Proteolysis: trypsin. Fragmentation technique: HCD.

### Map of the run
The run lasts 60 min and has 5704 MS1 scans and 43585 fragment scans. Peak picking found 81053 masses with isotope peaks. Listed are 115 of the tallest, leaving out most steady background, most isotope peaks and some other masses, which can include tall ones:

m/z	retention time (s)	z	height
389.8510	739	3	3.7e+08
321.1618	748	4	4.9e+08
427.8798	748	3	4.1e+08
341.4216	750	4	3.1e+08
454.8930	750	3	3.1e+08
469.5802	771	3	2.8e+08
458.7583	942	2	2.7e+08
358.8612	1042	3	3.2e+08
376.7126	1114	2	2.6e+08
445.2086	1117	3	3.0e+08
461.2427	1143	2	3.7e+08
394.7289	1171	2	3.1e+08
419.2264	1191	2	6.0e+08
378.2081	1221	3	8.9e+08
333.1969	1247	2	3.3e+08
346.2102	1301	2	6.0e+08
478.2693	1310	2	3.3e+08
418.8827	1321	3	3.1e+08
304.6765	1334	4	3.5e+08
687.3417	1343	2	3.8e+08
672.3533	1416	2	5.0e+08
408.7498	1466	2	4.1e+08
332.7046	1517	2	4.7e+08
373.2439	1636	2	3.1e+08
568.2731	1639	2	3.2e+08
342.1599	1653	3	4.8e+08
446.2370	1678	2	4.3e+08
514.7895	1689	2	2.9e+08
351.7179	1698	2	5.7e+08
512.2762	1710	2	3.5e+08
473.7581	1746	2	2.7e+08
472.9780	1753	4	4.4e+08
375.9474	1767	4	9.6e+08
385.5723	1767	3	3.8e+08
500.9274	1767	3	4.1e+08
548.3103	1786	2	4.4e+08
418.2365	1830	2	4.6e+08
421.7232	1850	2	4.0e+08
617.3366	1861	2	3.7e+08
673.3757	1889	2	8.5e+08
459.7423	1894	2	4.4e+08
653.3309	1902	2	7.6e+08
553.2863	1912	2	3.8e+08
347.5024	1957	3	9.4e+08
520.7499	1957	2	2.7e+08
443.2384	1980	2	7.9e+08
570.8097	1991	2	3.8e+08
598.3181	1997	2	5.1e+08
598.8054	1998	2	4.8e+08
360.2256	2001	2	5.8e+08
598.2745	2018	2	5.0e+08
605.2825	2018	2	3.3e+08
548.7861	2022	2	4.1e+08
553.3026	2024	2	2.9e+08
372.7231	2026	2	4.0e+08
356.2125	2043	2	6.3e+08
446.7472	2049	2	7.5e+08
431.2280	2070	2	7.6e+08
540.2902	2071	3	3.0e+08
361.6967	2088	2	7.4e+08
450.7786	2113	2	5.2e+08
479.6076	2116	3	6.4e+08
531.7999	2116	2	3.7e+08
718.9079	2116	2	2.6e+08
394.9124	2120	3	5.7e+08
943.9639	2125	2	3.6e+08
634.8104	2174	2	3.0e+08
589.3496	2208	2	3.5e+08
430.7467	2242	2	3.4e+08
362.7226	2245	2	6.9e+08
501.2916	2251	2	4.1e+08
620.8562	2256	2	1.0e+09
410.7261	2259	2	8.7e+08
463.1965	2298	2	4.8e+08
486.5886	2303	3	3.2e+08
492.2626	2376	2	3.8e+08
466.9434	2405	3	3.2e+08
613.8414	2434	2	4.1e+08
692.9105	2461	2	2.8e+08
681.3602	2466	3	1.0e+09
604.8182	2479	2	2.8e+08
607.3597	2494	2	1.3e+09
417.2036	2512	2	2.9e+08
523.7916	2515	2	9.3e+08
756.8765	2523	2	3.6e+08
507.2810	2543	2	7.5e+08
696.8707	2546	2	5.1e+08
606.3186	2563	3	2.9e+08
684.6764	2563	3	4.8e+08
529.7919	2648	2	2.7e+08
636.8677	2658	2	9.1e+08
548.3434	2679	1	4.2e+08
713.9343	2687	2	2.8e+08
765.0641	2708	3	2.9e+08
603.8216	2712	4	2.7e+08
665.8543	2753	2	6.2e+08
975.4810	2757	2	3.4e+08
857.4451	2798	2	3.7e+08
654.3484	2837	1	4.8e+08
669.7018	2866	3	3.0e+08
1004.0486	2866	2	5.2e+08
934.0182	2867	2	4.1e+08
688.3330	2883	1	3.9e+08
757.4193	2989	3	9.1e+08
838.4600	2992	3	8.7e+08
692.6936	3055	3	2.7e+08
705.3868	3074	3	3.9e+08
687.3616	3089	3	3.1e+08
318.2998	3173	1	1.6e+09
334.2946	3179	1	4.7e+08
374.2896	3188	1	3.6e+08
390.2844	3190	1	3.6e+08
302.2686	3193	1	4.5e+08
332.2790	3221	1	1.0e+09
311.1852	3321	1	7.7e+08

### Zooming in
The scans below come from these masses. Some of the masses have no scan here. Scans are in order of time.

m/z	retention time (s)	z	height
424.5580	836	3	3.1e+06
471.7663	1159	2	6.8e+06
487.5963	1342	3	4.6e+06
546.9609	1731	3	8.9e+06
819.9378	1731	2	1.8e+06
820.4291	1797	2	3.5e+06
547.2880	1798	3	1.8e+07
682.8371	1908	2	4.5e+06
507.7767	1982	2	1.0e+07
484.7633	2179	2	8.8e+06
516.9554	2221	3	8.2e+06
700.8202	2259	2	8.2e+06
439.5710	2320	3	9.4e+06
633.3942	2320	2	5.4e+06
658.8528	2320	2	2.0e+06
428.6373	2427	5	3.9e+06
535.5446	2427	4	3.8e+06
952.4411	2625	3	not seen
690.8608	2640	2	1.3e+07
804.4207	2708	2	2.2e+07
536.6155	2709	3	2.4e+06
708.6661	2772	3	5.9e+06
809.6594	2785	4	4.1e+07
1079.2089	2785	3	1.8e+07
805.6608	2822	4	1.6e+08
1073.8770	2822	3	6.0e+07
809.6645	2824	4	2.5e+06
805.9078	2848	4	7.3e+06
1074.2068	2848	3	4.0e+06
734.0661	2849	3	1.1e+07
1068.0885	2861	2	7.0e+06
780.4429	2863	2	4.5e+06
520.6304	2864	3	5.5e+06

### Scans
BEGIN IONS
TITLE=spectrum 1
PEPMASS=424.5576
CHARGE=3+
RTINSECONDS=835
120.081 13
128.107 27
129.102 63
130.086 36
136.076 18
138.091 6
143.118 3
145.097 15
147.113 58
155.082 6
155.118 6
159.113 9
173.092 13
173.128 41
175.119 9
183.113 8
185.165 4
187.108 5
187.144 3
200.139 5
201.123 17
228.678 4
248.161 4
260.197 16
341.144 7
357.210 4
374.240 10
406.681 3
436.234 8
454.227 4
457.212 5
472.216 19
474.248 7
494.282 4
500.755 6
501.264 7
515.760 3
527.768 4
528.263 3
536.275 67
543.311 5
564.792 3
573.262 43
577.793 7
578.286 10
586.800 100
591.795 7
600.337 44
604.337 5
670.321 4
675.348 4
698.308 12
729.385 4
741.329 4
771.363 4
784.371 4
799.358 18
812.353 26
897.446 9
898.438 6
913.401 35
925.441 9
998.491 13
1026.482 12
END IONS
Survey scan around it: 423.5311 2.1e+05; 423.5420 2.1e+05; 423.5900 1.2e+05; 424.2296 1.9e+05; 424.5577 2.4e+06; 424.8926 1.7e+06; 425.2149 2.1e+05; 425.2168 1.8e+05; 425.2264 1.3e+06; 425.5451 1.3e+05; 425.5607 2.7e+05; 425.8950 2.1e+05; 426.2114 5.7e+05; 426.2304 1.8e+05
Assignments:
147.113 → y1 +K
260.197 → y2 +L
374.240 → y3 +N
600.337 → y5 +PE
436.234 → y7++ +RD
500.755 → y8++ +E
536.275 → y9++ +A
586.800 → y10++ +T
201.123 → b2 +VT
129.102 → y1-H2O
130.086 → y1-NH3
357.210 → y3-NH3
527.768 → y9-NH3++
577.793 → y10-H2O++
578.286 → y10-NH3++
183.113 → b2-H2O
173.128 → a2
145.097 → int(TA-CO)
155.082 → int(TA-H2O)
173.092 → int(TA)
341.144 → int(PEN)
454.227 → int(PENL)
472.216 → int(AERD)
Peptide call: VTAERDPENLK
P(correct): 99%
Not ruled out: n/a

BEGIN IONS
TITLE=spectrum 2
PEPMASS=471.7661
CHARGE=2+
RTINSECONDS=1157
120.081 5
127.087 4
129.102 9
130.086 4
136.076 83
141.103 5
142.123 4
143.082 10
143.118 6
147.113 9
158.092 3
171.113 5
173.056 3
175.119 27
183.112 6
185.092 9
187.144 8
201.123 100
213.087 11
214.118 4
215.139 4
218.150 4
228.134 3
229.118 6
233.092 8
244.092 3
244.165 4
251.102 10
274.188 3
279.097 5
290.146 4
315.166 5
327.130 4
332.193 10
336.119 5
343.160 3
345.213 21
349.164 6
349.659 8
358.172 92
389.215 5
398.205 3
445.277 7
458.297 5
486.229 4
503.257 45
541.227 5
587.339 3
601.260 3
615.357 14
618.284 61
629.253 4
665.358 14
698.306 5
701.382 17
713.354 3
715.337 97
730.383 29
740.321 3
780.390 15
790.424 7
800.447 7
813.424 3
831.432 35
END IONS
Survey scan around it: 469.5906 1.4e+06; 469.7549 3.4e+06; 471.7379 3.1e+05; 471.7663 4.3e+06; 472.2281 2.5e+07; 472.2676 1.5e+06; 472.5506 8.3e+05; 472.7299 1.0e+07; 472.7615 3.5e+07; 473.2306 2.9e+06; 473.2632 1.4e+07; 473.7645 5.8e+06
Assignments:
147.113 → y1 +K
345.213 → y3 +PT
458.297 → y4 +L
587.339 → y5 +E
701.382 → y6 +N
800.447 → y7 +V
143.082 → b2 +AA
129.102 → y1-H2O
130.086 → y1-NH3
Peptide call: AAVNELPTK
P(correct): 90%
Not ruled out: n/a

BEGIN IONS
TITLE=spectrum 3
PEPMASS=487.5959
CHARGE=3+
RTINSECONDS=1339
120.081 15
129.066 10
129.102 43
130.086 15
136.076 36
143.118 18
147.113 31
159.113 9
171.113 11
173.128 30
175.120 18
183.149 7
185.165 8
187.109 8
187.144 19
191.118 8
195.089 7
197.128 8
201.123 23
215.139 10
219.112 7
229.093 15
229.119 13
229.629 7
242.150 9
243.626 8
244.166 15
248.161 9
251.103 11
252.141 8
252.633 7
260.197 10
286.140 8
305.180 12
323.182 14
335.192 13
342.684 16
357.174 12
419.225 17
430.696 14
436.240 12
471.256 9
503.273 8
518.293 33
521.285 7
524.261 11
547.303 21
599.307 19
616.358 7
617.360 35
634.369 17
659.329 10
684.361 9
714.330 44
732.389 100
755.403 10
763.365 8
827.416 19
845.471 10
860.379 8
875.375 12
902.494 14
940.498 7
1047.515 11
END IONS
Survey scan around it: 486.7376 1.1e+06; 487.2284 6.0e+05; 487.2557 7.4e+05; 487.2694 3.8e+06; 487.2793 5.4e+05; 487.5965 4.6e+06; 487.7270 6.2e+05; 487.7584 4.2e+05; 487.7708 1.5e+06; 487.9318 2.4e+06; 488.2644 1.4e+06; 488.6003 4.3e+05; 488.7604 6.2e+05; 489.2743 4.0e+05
Assignments:
147.113 → y1 +K
248.161 → y2 +T
335.192 → y3 +S
436.240 → y4 +T
599.307 → y5 +Y
714.330 → y6 +D
827.416 → y7 +I
940.498 → y8 +L
323.182 → b3 +KGH
521.285 → b5 +PT
634.369 → b6 +L
129.102 → y1-H2O
130.086 → y1-NH3
503.273 → b5-H2O
252.141 → b5-H2O++
252.633 → b5-NH3++
616.358 → b6-H2O
136.076 → Imm-Y
Peptide call: KGHPTLIDYTSTK
P(correct): 99%
Not ruled out: n/a

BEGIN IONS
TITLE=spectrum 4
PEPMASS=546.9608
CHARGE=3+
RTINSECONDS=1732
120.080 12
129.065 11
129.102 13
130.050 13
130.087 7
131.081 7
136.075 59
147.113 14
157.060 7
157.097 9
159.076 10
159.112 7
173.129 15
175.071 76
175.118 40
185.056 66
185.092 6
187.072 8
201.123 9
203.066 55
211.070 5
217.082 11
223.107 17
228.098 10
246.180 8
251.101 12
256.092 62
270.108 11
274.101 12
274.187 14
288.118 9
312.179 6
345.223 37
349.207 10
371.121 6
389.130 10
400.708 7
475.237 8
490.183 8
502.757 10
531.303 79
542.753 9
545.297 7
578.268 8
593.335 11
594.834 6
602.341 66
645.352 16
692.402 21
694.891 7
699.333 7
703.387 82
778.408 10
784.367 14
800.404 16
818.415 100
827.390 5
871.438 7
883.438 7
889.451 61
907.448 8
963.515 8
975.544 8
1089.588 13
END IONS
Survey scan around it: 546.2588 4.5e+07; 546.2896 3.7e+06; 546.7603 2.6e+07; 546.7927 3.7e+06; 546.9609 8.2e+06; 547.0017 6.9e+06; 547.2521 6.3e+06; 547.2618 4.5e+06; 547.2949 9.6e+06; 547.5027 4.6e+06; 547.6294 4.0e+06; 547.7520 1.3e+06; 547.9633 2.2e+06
Assignments:
147.113 → y1 +K
246.180 → y2 +V
975.544 → y9
1089.588 → y10 +N
545.297 → y10++
594.834 → y11++ +V
645.352 → y12++ +T
694.891 → y13++ +V
251.101 → b2 +YS
129.102 → y1-H2O
130.087 → y1-NH3
223.107 → a2
136.075 → Imm-Y
Peptide call: YSVTVNGSTLKNEVK
P(correct): 90%
Not ruled out: n/a

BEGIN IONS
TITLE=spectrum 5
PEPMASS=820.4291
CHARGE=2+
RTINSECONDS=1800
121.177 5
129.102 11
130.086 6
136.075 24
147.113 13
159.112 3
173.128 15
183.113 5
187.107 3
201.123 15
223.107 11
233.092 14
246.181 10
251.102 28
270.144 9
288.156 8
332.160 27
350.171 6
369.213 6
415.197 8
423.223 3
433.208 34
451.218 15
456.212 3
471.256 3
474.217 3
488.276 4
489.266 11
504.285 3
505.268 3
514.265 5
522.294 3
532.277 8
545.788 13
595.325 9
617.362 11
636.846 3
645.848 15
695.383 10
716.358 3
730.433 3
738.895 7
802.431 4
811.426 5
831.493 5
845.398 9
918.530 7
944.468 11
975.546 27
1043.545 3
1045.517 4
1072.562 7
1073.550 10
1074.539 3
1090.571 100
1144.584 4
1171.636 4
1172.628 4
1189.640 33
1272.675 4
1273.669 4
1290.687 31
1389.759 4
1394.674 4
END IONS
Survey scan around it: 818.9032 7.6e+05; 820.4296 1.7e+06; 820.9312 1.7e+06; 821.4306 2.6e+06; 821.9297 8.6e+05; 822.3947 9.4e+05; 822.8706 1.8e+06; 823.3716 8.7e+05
Compared with scan 4, the neutral mass is about 0.98 Da heavier. Shared peaks include scan 4's b2, y1, y2 and y9. Moved by the same mass, divided by the ion's charge: that scan's y10 to 1090.571, y10++ to 545.788, y11++ to 595.325, y12++ to 645.848, y13++ to 695.383.
Assignments:
147.113 → y1 +K
246.181 → y2 +V
489.266 → y4 +NE
617.362 → y5 +K
831.493 → y7 +TL
918.530 → y8 +S
975.546 → y9 +G
488.276 → y9++
1090.571 → y10 +N(+0.98)
545.788 → y10++
1189.640 → y11 +V
595.325 → y11++
1290.687 → y12 +T
645.848 → y12++
1389.759 → y13 +V
695.383 → y13++
738.895 → y14++ +S
251.102 → b2 +YS
350.171 → b3 +V
451.218 → b4 +T
1394.674 → b13
129.102 → y1-H2O
130.086 → y1-NH3
471.256 → y4-H2O
1072.562 → y10-H2O
1073.550 → y10-NH3
1171.636 → y11-H2O
1272.675 → y12-H2O
1273.669 → y12-NH3
636.846 → y12-H2O++
233.092 → b2-H2O
332.160 → b3-H2O
433.208 → b4-H2O
532.277 → b5-H2O
223.107 → a2
423.223 → a4
811.426 → p-H2O++
159.112 → int(SV-CO)
173.128 → int(VT-CO)
183.113 → int(VT-H2O)
187.107 → int(SV)
201.123 → int(VT)
270.144 → int(SVT-H2O)
288.156 → int(SVT)
136.075 → Imm-Y
Peptide call: YSVTVN(+0.98)GSTLKNEVK
P(correct): 99%
Not ruled out: n/a

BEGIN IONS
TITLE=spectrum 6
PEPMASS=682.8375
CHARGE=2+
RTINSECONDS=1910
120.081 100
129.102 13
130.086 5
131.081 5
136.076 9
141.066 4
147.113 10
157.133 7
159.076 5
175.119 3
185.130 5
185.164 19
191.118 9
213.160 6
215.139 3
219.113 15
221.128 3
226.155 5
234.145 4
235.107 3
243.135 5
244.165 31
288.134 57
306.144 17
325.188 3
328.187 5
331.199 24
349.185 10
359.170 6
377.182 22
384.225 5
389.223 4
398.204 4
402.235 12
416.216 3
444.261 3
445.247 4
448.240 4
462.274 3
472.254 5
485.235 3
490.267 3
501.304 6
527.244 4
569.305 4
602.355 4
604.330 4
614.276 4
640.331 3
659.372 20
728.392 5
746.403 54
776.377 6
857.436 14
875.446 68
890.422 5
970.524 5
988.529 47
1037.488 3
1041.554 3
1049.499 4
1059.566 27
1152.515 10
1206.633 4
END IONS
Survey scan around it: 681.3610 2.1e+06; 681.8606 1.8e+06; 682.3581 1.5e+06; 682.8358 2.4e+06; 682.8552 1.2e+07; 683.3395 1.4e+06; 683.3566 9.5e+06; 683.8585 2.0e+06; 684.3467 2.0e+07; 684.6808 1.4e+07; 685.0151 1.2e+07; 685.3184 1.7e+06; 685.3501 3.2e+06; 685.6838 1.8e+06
Assignments:
147.113 → y1 +K
234.145 → y2 +S
448.240 → y4 +VD
604.330 → y6 +GV
776.377 → y8 +GD
890.422 → y9 +N
1037.488 → y10 +F
1152.515 → y11 +D
213.160 → b2 +IV
328.187 → b3 +D
129.102 → y1-H2O
130.086 → y1-NH3
185.164 → a2
120.081 → Imm-F
Peptide call: IVDFNGDGVVDSK
P(correct): 98%
Not ruled out: n/a

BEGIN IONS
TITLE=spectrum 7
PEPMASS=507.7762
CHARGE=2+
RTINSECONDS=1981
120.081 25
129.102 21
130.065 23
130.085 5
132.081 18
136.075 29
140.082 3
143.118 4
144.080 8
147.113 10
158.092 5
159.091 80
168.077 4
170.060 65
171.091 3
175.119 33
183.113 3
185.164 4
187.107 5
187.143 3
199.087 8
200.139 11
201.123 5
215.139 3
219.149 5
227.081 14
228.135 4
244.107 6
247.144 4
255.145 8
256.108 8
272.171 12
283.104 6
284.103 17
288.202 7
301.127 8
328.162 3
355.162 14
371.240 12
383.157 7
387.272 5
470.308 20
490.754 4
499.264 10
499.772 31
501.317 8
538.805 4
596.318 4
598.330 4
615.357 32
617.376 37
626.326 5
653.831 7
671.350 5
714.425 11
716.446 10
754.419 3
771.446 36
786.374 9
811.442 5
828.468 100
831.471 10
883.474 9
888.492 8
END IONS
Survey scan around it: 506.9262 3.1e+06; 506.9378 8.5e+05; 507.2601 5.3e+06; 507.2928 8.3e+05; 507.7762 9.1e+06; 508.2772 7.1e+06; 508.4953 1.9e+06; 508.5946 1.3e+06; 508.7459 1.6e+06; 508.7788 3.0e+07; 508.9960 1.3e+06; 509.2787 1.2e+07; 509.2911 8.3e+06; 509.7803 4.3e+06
Assignments:
175.119 → y1 +R
288.202 → y2 +L
387.272 → y3 +V
501.317 → y4 +N
615.357 → y5 +N
714.425 → y6 +V
771.446 → y7 +G
828.468 → y8 +G
244.107 → b2 +WG
301.127 → b3 +G
158.092 → y1-NH3
598.330 → y5-NH3
754.419 → y7-NH3
811.442 → y8-NH3
499.264 → p-NH3++
328.162 → int(VNN)
159.091 → Imm-W
Peptide call: WGGVNNVLR
P(correct): 99%
Not ruled out: n/a

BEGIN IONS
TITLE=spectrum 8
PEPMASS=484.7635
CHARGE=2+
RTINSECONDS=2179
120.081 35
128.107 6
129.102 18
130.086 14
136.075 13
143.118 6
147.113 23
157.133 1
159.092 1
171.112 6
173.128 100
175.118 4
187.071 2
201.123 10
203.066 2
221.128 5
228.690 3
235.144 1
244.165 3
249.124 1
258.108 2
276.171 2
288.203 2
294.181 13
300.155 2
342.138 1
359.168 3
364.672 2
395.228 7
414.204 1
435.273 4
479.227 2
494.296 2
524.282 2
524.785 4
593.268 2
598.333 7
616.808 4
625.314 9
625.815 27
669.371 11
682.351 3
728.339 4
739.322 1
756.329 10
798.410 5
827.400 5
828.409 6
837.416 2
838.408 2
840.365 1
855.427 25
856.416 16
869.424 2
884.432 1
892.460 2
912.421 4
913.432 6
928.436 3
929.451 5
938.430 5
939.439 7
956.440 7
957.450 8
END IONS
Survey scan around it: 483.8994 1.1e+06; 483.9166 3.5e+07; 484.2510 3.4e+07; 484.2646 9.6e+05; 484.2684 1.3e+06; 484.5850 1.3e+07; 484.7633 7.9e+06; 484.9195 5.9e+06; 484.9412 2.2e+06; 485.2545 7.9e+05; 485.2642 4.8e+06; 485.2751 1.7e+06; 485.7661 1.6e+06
Assignments:
175.118 → y1 +R
288.203 → y2 +L
435.273 → y3 +F
598.333 → y4 +Y
669.371 → y5 +A
798.410 → y6 +E
855.427 → y7 +G
171.112 → b2 +IG
300.155 → b3 +E
837.416 → y7-H2O
838.408 → y7-NH3
143.118 → a2
258.108 → int(GEA)
120.081 → Imm-F
136.075 → Imm-Y
Peptide call: IGEAYFLR
P(correct): 50%
Not ruled out: LGEAYFLR 50%
These differ only by I and L, which have the same mass.

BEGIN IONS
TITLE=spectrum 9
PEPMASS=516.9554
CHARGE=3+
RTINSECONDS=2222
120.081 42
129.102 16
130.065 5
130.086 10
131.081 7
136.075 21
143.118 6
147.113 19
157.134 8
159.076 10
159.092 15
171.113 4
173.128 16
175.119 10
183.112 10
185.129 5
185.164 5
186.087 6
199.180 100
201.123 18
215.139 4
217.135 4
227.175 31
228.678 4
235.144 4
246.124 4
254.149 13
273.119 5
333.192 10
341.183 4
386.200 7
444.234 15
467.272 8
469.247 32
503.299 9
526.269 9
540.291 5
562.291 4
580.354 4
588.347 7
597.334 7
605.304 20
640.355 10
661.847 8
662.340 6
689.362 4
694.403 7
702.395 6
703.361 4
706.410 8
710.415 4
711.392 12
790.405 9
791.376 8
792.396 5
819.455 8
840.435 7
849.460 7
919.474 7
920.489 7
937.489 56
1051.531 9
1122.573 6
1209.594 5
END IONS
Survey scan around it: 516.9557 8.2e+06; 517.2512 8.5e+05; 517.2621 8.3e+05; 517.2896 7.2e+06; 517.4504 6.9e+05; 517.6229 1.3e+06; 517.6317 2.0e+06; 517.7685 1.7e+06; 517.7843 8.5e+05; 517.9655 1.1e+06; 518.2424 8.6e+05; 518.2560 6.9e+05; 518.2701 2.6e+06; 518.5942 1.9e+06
Assignments:
147.113 → y1 +K
333.192 → y2 +W
503.299 → y4 +GL
640.355 → y5 +H
711.392 → y6 +A
840.435 → y7 +E
937.489 → y8 +P
469.247 → y8++
1051.531 → y9 +N
526.269 → y9++
1122.573 → y10 +A
1209.594 → y11 +S
605.304 → y11++
661.847 → y12++ +L
227.175 → b2 +LI
129.102 → y1-H2O
130.086 → y1-NH3
919.474 → y8-H2O
199.180 → a2
131.081 → int(SA-CO)
143.118 → int(GL-CO)
159.076 → int(SA)
171.113 → int(GL)
173.128 → int(LS-CO)
183.112 → int(LS-H2O)
186.087 → int(AN)
201.123 → int(LS)
273.119 → int(SAN)
386.200 → int(LSAN)
159.092 → Imm-W
Peptide call: LILSANPEAHGLWK
P(correct): 99%
Not ruled out: n/a

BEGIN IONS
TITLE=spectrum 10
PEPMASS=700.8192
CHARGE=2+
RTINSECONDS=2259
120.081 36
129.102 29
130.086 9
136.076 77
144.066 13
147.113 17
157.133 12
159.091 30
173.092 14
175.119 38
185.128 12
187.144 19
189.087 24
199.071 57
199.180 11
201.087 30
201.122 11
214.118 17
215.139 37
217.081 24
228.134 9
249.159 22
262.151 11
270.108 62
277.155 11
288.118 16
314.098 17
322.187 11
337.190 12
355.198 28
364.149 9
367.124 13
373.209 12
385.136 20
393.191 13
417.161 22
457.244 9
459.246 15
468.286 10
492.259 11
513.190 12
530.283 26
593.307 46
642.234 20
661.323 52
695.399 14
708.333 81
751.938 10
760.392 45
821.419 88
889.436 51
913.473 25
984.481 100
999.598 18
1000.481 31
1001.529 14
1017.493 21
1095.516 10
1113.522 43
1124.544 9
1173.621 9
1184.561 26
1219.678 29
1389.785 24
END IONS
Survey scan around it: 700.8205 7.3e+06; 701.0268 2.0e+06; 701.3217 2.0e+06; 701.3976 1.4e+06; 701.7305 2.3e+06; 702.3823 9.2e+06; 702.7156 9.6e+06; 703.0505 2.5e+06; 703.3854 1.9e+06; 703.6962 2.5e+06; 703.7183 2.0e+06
Assignments:
175.119 → y1 +R
262.151 → y2 +S
393.191 → y3 +M
492.259 → y4 +V
593.307 → y5 +T
708.333 → y6 +D
821.419 → y7 +I
984.481 → y8 +Y
1113.522 → y9 +E
1184.561 → y10 +A
217.081 → b2 +DT
288.118 → b3 +A
417.161 → b4 +E
1095.516 → y9-H2O
199.071 → b2-H2O
270.108 → b3-H2O
189.087 → a2
173.092 → int(TA)
201.087 → int(AE)
201.122 → int(TV)
249.159 → int(YI-CO)
277.155 → int(YI)
364.149 → int(AEY)
136.076 → Imm-Y
Peptide call: DTAEYIDTVMSR
P(correct): 99%
Not ruled out: n/a

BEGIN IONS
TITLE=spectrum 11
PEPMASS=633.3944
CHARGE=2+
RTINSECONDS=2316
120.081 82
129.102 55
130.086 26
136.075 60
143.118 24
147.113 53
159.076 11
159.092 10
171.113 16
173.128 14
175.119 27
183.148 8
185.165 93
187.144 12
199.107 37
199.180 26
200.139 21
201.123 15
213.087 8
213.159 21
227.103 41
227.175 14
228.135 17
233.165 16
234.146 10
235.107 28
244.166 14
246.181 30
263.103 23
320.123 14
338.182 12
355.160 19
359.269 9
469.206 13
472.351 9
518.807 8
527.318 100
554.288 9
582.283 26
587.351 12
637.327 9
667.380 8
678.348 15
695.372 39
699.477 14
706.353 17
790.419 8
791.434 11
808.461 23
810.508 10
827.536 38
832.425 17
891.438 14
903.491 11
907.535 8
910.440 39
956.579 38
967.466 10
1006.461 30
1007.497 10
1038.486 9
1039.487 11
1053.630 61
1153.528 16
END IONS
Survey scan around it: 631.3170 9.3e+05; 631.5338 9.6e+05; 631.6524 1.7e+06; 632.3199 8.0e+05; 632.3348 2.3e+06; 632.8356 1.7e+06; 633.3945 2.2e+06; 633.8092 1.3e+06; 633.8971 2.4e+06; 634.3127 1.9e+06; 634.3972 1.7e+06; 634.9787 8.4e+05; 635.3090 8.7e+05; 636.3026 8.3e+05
Assignments:
147.113 → y1 +K
246.181 → y2 +V
359.269 → y3 +I
472.351 → y4 +L
699.477 → y6 +NL
827.536 → y7 +Q
956.579 → y8 +E
1053.630 → y9 +P
527.318 → y9++
213.159 → b2 +VI
907.535 → b8
129.102 → y1-H2O
130.086 → y1-NH3
810.508 → y7-NH3
518.807 → y9-NH3++
185.165 → a2
355.160 → int(PEQ)
469.206 → int(PEQN)
695.372 → int(PEQNLL)
Peptide call: VIPEQNLLIVK
P(correct): 99%
Not ruled out: n/a

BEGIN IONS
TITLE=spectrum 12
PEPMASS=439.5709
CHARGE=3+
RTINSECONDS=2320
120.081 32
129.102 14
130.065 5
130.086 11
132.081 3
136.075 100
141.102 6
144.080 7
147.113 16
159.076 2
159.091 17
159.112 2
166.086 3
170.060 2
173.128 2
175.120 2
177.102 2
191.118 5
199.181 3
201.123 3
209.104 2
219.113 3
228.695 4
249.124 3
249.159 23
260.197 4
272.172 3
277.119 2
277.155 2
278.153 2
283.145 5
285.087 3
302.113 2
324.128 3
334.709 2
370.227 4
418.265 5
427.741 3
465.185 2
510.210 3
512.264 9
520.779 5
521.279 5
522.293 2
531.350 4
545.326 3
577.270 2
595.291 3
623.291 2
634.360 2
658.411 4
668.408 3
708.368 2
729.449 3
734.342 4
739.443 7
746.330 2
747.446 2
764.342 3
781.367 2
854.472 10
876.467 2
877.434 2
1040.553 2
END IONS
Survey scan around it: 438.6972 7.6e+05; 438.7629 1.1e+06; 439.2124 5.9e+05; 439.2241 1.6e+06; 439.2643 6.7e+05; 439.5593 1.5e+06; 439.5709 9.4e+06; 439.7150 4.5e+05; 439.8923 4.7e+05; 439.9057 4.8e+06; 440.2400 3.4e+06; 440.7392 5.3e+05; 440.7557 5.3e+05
Assignments:
147.113 → y1 +K
260.197 → y2 +L
418.265 → y4 +SA
531.350 → y5 +I
668.408 → y6 +H
334.709 → y6++
739.443 → y7 +A
370.227 → y7++
854.472 → y8 +D
427.741 → y8++
1040.553 → y9 +W
520.779 → y9++
277.155 → b2 +YL
129.102 → y1-H2O
130.086 → y1-NH3
201.123 → y4-NH3++
512.264 → y9-NH3++
249.159 → a2
159.076 → int(SA)
209.104 → int(AH)
302.113 → int(WD)
324.128 → int(DAH)
510.210 → int(WDAH)
136.075 → Imm-Y
159.091 → Imm-W
521.279 → y9++ 13C
Peptide call: YLWDAHISALK
P(correct): 99%
Not ruled out: n/a

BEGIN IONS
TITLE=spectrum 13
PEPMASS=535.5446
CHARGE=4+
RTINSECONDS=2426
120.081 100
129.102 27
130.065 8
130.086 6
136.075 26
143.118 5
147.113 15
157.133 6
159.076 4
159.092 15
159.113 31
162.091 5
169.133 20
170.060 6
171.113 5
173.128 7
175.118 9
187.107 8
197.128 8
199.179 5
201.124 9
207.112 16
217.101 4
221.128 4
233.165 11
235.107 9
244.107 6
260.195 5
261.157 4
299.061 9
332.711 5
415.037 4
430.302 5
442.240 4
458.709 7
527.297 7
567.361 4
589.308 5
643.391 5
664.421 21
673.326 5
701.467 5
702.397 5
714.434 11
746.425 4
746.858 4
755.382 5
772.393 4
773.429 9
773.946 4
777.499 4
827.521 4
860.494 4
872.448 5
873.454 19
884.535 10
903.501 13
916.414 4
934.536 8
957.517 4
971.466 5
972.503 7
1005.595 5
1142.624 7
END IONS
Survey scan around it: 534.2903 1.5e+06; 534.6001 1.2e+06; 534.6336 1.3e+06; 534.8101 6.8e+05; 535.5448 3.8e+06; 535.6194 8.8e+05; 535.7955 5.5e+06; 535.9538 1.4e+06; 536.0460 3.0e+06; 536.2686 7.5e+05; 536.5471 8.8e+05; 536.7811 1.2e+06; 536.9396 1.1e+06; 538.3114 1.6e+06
Assignments:
147.113 → y1 +K
260.195 → y2 +I
159.113 → y3++ +G
430.302 → y4 +L
567.361 → y5 +H
664.421 → y6 +P
332.711 → y6++
777.499 → y7 +L
1005.595 → y9 +DI
903.501 → y16++
235.107 → b2 +FS
129.102 → y1-H2O
130.086 → y1-NH3
217.101 → b2-H2O
673.326 → b12-NH3++
207.112 → a2
143.118 → int(LG-CO)
171.113 → int(LG)
187.107 → int(SV)
120.081 → Imm-F
136.075 → Imm-Y
Peptide call: FSVSGDYKLHDILPHLGIK
P(correct): 99%
Not ruled out: n/a

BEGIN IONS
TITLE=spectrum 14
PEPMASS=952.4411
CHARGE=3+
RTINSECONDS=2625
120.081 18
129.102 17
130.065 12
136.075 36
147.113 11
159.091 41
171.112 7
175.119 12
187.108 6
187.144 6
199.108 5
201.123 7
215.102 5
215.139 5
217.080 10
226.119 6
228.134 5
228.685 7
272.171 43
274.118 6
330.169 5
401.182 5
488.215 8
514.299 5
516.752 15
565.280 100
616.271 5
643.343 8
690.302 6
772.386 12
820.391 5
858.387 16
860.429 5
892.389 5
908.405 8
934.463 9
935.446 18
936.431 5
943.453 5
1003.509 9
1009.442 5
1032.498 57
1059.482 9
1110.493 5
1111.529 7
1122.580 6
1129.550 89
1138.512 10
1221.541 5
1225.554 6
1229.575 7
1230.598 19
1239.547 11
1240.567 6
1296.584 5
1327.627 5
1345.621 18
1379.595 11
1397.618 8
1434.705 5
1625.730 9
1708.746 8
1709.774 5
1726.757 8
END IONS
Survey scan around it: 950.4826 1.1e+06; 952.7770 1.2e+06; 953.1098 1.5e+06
Assignments: -
Peptide call: none found

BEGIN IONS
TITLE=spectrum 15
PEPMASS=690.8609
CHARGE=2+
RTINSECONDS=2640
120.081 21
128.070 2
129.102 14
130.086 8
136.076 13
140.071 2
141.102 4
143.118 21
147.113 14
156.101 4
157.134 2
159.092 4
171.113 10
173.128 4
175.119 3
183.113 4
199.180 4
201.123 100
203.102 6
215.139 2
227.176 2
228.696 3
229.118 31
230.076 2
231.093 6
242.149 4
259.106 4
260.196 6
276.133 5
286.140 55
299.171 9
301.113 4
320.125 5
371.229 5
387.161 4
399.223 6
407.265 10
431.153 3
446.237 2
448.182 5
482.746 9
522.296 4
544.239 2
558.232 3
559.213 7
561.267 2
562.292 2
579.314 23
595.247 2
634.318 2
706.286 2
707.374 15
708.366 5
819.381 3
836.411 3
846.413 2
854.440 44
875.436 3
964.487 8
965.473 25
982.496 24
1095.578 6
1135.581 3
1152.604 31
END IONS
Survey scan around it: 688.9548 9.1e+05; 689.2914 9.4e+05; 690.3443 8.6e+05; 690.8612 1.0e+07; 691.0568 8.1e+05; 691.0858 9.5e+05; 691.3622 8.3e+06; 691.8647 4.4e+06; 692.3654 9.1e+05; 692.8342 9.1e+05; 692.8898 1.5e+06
Assignments:
147.113 → y1 +K
260.196 → y2 +L
407.265 → y3 +F
522.296 → y4 +D
579.314 → y5 +G
707.374 → y6 +Q
854.440 → y7 +F
982.496 → y8 +Q
1095.578 → y9 +L
1152.604 → y10 +G
229.118 → b2 +DI
286.140 → b3 +G
399.223 → b4 +L
129.102 → y1-H2O
130.086 → y1-NH3
562.292 → y5-NH3
964.487 → y8-H2O
965.473 → y8-NH3
482.746 → y8-H2O++
1135.581 → y10-NH3
201.123 → a2
371.229 → a4
143.118 → int(IG-CO)
171.113 → int(IG)
242.149 → int(LQ)
276.133 → int(QF)
299.171 → int(GLQ)
301.113 → int(QGD)
320.125 → int(GDF)
446.237 → int(GLQF)
448.182 → int(FQGD)
120.081 → Imm-F
Peptide call: DIGLQFQGDFLK
P(correct): 99%
Not ruled out: n/a

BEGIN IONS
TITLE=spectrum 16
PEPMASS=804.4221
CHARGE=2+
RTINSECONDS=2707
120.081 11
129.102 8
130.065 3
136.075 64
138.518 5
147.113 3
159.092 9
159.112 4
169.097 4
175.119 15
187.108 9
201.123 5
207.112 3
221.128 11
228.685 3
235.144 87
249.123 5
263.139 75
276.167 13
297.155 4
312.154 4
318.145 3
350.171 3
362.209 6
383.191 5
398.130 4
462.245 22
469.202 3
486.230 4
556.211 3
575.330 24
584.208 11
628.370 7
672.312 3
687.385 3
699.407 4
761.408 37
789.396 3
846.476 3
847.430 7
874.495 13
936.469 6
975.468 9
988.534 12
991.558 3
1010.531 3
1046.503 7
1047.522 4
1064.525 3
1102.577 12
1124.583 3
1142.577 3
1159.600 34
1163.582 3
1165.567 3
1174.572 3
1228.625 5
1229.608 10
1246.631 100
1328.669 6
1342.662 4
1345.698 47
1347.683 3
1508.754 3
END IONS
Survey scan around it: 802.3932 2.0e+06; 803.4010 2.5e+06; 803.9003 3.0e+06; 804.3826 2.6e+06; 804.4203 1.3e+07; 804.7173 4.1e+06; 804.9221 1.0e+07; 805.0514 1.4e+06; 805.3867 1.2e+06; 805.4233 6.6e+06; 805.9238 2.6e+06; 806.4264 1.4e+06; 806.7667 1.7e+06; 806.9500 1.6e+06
Assignments:
175.119 → y1 +R
276.167 → y2 +T
462.245 → y3 +W
575.330 → y4 +L
761.408 → y5 +W
874.495 → y6 +L
988.534 → y7 +N
1102.577 → y8 +N
1159.600 → y9 +G
1246.631 → y10 +S
1345.698 → y11 +V
1508.754 → y12 +Y
263.139 → b2 +VY
362.209 → b3 +V
847.430 → b8
1142.577 → y9-NH3
1228.625 → y10-H2O
1229.608 → y10-NH3
1328.669 → y11-NH3
235.144 → a2
159.112 → int(VS-CO)
169.097 → int(VS-H2O)
187.108 → int(VS)
350.171 → int(YVS)
136.075 → Imm-Y
159.092 → Imm-W
Peptide call: VYVSGNNLWLWTR
P(correct): 99%
Not ruled out: n/a

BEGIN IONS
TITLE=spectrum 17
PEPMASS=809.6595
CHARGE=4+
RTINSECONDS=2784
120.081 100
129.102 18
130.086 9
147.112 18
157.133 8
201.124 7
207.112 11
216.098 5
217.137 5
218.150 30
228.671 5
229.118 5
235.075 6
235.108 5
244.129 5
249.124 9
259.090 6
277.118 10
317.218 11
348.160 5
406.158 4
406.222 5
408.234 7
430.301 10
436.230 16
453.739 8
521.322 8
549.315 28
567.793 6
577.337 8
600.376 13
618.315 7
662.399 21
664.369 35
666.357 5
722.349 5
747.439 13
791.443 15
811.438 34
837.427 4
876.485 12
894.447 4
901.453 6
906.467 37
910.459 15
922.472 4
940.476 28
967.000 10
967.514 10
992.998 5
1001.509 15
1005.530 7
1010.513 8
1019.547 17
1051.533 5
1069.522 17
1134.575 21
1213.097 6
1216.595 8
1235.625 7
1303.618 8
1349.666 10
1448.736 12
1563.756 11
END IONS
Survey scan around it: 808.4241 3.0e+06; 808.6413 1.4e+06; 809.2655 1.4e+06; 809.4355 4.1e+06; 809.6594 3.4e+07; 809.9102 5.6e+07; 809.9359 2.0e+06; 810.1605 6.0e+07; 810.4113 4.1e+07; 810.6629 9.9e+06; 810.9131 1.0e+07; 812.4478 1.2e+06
Assignments:
147.112 → y1 +K
218.150 → y2 +A
317.218 → y3 +V
430.301 → y4 +L
577.337 → y5 +M(+15.99)
664.369 → y6 +S
811.438 → y7 +F
406.222 → y7++
940.476 → y8 +E
1069.522 → y9 +E
1216.595 → y10 +F
1303.618 → y11 +S
894.447 → y15++
1051.533 → y18++ +TNV
436.230 → b4
549.315 → b5 +I
662.399 → b6 +L
791.443 → b7 +E
906.467 → b8 +D
453.739 → b8++
1019.547 → b9 +L
1134.575 → b10 +D
567.793 → b10++
1235.625 → b11 +T
618.315 → b11++
1349.666 → b12 +N
1448.736 → b13 +V
1563.756 → b14 +D
910.459 → b16++ +KQ
967.000 → b17++ +L
1010.513 → b18++ +S
1213.097 → b21++ +FEE
129.102 → y1-H2O
130.086 → y1-NH3
201.124 → y2-NH3
747.439 → y7-CH4SO
876.485 → y8-CH4SO
922.472 → y8-H2O
1005.530 → y9-CH4SO
837.427 → b15-H2O++
901.453 → b16-H2O++
1001.509 → b18-H2O++
157.133 → a2
408.234 → a4
521.322 → a5
207.112 → int(SF-CO)
216.098 → int(TN)
229.118 → int(DL)
235.075 → int(SM(+15.99))
235.108 → int(SF)
244.129 → int(DK)
249.124 → int(FE-CO)
259.090 → int(EE)
277.118 → int(FE)
348.160 → int(SM(+15.99)L)
406.158 → int(FEE)
120.081 → Imm-F
Peptide call: AINHILEDLDTNVDKQLSFEEFSM(+15.99)LVAK
P(correct): 99%
Not ruled out: n/a

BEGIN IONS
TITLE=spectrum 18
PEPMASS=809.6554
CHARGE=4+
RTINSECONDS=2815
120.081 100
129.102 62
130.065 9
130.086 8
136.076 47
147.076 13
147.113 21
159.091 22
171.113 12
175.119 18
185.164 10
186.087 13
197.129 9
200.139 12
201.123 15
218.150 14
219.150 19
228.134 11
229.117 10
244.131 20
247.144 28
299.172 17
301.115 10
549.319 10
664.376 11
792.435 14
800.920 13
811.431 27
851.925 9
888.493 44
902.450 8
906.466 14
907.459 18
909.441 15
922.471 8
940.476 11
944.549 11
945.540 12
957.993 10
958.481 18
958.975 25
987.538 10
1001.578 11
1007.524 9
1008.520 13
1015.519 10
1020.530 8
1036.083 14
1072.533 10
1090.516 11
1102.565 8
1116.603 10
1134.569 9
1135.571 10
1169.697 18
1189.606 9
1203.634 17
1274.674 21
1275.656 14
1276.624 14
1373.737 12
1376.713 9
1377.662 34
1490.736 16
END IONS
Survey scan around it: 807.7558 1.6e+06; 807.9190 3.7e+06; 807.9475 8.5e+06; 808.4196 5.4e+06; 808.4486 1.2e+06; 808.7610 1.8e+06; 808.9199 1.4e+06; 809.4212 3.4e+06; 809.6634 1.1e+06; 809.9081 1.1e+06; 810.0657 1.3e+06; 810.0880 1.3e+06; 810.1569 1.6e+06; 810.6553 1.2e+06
Same precursor as scan 17. Shared peaks include that scan's b5, b8, b10, y1, y2, y6, y7 and y8.
Assignments:
147.113 → y1 +K
218.150 → y2 +A
664.376 → y6
811.431 → y7 +F
940.476 → y8 +E
299.172 → b3 +AIN
549.319 → b5 +HI
906.466 → b8 +LED
1134.569 → b10 +LD
129.102 → y1-H2O
130.086 → y1-NH3
200.139 → y2-H2O
201.123 → y2-NH3
922.471 → y8-H2O
957.993 → b17-H2O++
958.481 → b17-NH3++
120.081 → Imm-F
958.975 → b17-NH3++ 13C
1135.571 → b10 13C
Peptide call: AINHILEDLDTNVDKQLSFEEFSM(+15.99)LVAK
P(correct): 90%
Not ruled out: n/a

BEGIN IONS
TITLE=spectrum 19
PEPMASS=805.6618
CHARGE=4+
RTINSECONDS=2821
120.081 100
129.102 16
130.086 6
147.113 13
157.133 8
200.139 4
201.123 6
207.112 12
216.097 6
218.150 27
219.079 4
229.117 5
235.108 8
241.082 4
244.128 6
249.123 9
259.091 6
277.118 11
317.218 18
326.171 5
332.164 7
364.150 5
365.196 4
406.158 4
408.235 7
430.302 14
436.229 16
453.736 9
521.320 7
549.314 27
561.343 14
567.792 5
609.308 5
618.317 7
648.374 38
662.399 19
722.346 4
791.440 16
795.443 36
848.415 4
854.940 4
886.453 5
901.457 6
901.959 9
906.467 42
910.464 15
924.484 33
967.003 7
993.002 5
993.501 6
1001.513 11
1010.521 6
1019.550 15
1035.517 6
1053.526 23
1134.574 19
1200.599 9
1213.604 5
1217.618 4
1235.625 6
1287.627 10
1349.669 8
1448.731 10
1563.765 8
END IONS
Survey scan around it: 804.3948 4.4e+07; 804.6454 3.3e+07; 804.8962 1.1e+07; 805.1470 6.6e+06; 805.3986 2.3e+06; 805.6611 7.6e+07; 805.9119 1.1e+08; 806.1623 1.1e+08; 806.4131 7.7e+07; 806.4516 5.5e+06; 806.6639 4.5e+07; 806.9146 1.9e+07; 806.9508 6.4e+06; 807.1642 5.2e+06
Against scan 18, the neutral mass is about 15.97 Da lighter. The peaks in common include scan 18's b5, b8, b10, y1 and y2. Shifted by that mass: scan 18's y7 to 795.443, y8 to 924.484.
Assignments:
147.113 → y1 +K
218.150 → y2 +A
317.218 → y3 +V
430.302 → y4 +L
561.343 → y5 +M
648.374 → y6 +S
795.443 → y7 +F
924.484 → y8 +E
1053.526 → y9 +E
1200.599 → y10 +F
1287.627 → y11 +S
886.453 → y15++
993.002 → y17++ +NV
436.229 → b4
549.314 → b5 +I
662.399 → b6 +L
791.440 → b7 +E
906.467 → b8 +D
453.736 → b8++
1019.550 → b9 +L
1134.574 → b10 +D
567.792 → b10++
1235.625 → b11 +T
618.317 → b11++
1349.669 → b12 +N
1448.731 → b13 +V
1563.765 → b14 +D
910.464 → b16++ +KQ
967.003 → b17++ +L
1010.521 → b18++ +S
129.102 → y1-H2O
130.086 → y1-NH3
200.139 → y2-H2O
201.123 → y2-NH3
1035.517 → y9-H2O
1217.618 → b11-H2O
609.308 → b11-H2O++
901.457 → b16-H2O++
157.133 → a2
408.235 → a4
521.320 → a5
207.112 → int(SF-CO)
216.097 → int(TN)
219.079 → int(SM)
229.117 → int(DL)
235.108 → int(SF)
241.082 → int(EE-H2O)
244.128 → int(DK)
249.123 → int(FE-CO)
259.091 → int(EE)
277.118 → int(FE)
332.164 → int(SML)
364.150 → int(SFE)
365.196 → int(INH)
406.158 → int(FEE)
120.081 → Imm-F
901.959 → b16-H2O++ 13C
993.501 → y17++ 13C
Peptide call: AINHILEDLDTNVDKQLSFEEFSMLVAK
P(correct): 99%
Not ruled out: n/a

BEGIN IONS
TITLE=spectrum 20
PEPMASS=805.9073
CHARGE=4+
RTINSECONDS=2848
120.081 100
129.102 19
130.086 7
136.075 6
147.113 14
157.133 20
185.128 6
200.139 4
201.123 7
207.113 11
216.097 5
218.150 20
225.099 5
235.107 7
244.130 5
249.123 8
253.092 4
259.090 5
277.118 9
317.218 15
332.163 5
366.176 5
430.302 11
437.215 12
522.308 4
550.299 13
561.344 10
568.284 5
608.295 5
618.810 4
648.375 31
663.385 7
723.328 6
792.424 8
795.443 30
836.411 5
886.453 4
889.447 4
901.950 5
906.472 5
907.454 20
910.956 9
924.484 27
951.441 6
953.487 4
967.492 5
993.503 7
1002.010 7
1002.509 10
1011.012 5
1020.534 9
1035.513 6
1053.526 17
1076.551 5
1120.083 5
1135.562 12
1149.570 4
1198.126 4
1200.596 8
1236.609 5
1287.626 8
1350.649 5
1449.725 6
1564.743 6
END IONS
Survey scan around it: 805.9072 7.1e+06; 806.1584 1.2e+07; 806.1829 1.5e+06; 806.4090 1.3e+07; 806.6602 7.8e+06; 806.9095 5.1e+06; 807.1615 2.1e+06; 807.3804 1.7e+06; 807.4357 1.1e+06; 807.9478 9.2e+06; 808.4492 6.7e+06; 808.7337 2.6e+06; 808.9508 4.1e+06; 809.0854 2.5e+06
Against scan 19, this peptide measures about 0.98 Da heavier. Shared peaks include that scan's y5, y6, y7, y8, y9, y10, y11 and y15++. Moved by the same mass: that scan's b4 to 437.215, b5 to 550.299, b6 to 663.385, b7 to 792.424, b8 to 907.454.
Assignments:
147.113 → y1 +K
218.150 → y2 +A
317.218 → y3 +V
430.302 → y4 +L
561.344 → y5 +M
648.375 → y6 +S
795.443 → y7 +F
924.484 → y8 +E
1053.526 → y9 +E
1200.596 → y10 +F
1287.626 → y11 +S
886.453 → y15++
185.128 → b2 +AI
437.215 → b4 +N(+0.98)H
550.299 → b5 +I
663.385 → b6 +L
792.424 → b7 +E
907.454 → b8 +D
1020.534 → b9 +L
1135.562 → b10 +D
568.284 → b10++
1236.609 → b11 +T
618.810 → b11++
1350.649 → b12 +N
1449.725 → b13 +V
1564.743 → b14 +D
910.956 → b16++ +KQ
967.492 → b17++ +L
1011.012 → b18++ +S
129.102 → y1-H2O
130.086 → y1-NH3
200.139 → y2-H2O
201.123 → y2-NH3
906.472 → y8-H2O
1035.513 → y9-H2O
889.447 → b8-H2O
901.950 → b16-H2O++
1002.010 → b18-H2O++
157.133 → a2
207.113 → int(SF-CO)
216.097 → int(TN)
225.099 → int(N(+0.98)H-CO)
235.107 → int(SF)
244.130 → int(DK)
249.123 → int(FE-CO)
253.092 → int(N(+0.98)H)
259.090 → int(EE)
277.118 → int(FE)
332.163 → int(SML)
366.176 → int(IN(+0.98)H)
120.081 → Imm-F
1002.509 → b18-H2O++ 13C
Peptide call: AIN(+0.98)HILEDLDTNVDKQLSFEEFSMLVAK
P(correct): 95%
Not ruled out: n/a

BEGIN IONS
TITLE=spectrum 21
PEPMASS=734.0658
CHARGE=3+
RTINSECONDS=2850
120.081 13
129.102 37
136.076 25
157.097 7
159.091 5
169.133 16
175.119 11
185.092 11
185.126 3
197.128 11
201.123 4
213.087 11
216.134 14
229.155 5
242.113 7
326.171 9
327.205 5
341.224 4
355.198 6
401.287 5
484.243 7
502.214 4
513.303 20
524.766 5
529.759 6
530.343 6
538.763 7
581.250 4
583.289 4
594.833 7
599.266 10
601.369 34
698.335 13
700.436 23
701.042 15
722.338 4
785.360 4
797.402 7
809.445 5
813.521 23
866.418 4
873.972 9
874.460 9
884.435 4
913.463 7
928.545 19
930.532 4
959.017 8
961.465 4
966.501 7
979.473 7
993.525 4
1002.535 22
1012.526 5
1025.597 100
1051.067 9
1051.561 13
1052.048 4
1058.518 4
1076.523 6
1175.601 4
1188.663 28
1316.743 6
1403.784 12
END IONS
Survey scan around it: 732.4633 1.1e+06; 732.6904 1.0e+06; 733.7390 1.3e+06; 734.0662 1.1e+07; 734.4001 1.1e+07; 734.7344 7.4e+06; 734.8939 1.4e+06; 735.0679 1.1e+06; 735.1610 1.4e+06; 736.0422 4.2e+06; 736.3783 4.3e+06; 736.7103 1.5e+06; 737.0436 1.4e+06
Assignments:
175.119 → y1 +R
401.287 → y3 +LL
601.369 → y5 +AE
700.436 → y6 +V
813.521 → y7 +L
928.545 → y8 +D
1025.597 → y9 +P
513.303 → y9++
1188.663 → y10 +Y
594.833 → y10++
1316.743 → y11 +K
1403.784 → y12 +S
809.445 → y14++ +DV
873.972 → y15++ +E
959.017 → y17++ +GL
1002.535 → y18++ +S
1051.067 → y19++ +P
701.042 → y19+++
197.128 → b2 +VP
698.335 → b7
797.402 → b8 +V
884.435 → b9 +S
1012.526 → b10 +K
1175.601 → b11 +Y
993.525 → y18-H2O++
866.418 → b9-H2O
169.133 → a2
157.097 → int(PS-CO)
185.092 → int(PS)
213.087 → int(PD)
216.134 → int(SK)
242.113 → int(PSG)
326.171 → int(PDL)
355.198 → int(PSGL)
484.243 → int(PSGLE)
599.266 → int(PSGLED)
136.076 → Imm-Y
1051.561 → y19++ 13C
Peptide call: VPSGLEDVSKYPDLVAELLR
P(correct): 99%
Not ruled out: n/a

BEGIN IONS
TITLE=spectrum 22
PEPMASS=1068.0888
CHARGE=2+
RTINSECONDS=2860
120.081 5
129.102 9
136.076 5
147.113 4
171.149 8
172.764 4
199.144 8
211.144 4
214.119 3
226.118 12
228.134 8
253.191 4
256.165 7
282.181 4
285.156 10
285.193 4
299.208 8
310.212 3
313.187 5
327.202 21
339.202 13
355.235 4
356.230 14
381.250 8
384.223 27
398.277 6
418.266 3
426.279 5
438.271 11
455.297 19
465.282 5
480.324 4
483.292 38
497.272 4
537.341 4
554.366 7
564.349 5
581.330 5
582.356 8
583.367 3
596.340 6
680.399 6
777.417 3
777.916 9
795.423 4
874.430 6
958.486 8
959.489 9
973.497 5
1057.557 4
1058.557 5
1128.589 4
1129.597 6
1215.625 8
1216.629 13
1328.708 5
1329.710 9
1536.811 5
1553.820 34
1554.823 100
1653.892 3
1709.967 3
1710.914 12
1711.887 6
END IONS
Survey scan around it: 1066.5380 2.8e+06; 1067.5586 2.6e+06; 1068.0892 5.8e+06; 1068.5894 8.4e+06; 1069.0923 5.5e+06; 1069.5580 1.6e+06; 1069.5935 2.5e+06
Assignments:
147.113 → y1 +K
418.266 → y4 +SAL
581.330 → y5 +Y
680.399 → y6 +V
795.423 → y7 +D
958.486 → y8 +Y
1057.557 → y9 +V
1128.589 → y10 +A
1215.625 → y11 +S
1328.708 → y12 +L
1553.820 → y14 +PQ
777.417 → y14++
199.144 → b2 +VV
327.202 → b4 +AG
483.292 → b6 +VG
582.356 → b7 +V
129.102 → y1-H2O
465.282 → b6-H2O
564.349 → b7-H2O
171.149 → a2
299.208 → a4
455.297 → a6
554.366 → a7
214.119 → int(GVG)
226.118 → int(PQ)
228.134 → int(VAG)
256.165 → int(VGV)
285.156 → int(AGVG)
313.187 → int(GVGV)
339.202 → int(PQL)
438.271 → int(VPQL)
497.272 → int(PQLSA)
596.340 → int(PQLSAV)
136.076 → Imm-Y
959.489 → y8 13C
Peptide call: VVAGVGVPQLSAVYDVYSALK
P(correct): 98%
Not ruled out: n/a

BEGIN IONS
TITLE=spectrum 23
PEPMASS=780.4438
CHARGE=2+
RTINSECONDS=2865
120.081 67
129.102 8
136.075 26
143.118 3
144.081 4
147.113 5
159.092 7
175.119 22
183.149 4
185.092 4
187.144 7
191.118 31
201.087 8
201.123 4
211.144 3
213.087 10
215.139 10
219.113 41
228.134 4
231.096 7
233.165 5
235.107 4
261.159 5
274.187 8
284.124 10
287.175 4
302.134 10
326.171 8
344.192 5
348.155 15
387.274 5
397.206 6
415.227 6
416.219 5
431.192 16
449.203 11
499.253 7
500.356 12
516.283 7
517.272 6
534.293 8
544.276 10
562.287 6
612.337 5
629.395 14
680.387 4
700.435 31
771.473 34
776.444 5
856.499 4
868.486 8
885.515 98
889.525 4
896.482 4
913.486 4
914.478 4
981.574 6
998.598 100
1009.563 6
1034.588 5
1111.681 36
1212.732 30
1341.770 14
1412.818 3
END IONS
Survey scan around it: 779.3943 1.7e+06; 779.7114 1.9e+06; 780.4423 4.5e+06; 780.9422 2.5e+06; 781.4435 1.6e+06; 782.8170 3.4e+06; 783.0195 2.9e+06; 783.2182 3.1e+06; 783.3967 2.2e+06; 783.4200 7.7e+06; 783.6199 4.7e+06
Assignments:
175.119 → y1 +R
274.187 → y2 +V
387.274 → y3 +I
500.356 → y4 +L
629.395 → y5 +E
700.435 → y6 +A
771.473 → y7 +A
885.515 → y8 +N
998.598 → y9 +L
1111.681 → y10 +L
1212.732 → y11 +T
1341.770 → y12 +E
1412.818 → y13 +A
219.113 → b2 +FA
348.155 → b3 +E
449.203 → b4 +T
562.287 → b5 +L
868.486 → y8-NH3
981.574 → y9-NH3
431.192 → b4-H2O
544.276 → b5-H2O
913.486 → b9-H2O
191.118 → a2
534.293 → a5
187.144 → int(TL-CO)
201.087 → int(AE)
213.087 → int(ET-H2O)
215.139 → int(TL)
228.134 → int(LN)
231.096 → int(ET)
284.124 → int(AET-H2O)
302.134 → int(AET)
120.081 → Imm-F
Peptide call: FAETLLNAAELIVR
P(correct): 99%
Not ruled out: n/a

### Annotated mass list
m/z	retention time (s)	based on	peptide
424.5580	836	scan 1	VTAERDPENLK
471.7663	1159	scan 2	AAVNELPTK
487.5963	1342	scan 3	KGHPTLIDYTSTK
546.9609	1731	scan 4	YSVTVNGSTLKNEVK
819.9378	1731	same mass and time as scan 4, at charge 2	YSVTVNGSTLKNEVK
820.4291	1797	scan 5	YSVTVN(+0.98)GSTLKNEVK
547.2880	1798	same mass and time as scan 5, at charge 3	YSVTVN(+0.98)GSTLKNEVK
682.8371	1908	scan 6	IVDFNGDGVVDSK
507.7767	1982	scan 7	WGGVNNVLR
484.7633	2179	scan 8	IGEAYFLR (I or L uncertain)
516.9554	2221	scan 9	LILSANPEAHGLWK
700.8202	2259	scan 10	DTAEYIDTVMSR
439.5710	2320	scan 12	YLWDAHISALK
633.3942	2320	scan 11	VIPEQNLLIVK
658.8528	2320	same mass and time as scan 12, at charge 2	YLWDAHISALK
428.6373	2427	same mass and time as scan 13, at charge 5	FSVSGDYKLHDILPHLGIK
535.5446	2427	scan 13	FSVSGDYKLHDILPHLGIK
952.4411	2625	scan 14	unknown
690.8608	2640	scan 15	DIGLQFQGDFLK
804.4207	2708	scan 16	VYVSGNNLWLWTR
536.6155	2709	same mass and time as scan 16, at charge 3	VYVSGNNLWLWTR
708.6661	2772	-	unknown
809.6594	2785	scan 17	AINHILEDLDTNVDKQLSFEEFSM(+15.99)LVAK
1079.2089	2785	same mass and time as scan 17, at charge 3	AINHILEDLDTNVDKQLSFEEFSM(+15.99)LVAK
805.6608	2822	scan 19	AINHILEDLDTNVDKQLSFEEFSMLVAK
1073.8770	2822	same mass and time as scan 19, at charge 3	AINHILEDLDTNVDKQLSFEEFSMLVAK
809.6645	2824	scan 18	AINHILEDLDTNVDKQLSFEEFSM(+15.99)LVAK
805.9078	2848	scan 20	AIN(+0.98)HILEDLDTNVDKQLSFEEFSMLVAK
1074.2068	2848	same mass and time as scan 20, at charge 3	AIN(+0.98)HILEDLDTNVDKQLSFEEFSMLVAK
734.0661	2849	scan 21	VPSGLEDVSKYPDLVAELLR
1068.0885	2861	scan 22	VVAGVGVPQLSAVYDVYSALK
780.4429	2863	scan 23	FAETLLNAAELIVR
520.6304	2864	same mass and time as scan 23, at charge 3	FAETLLNAAELIVR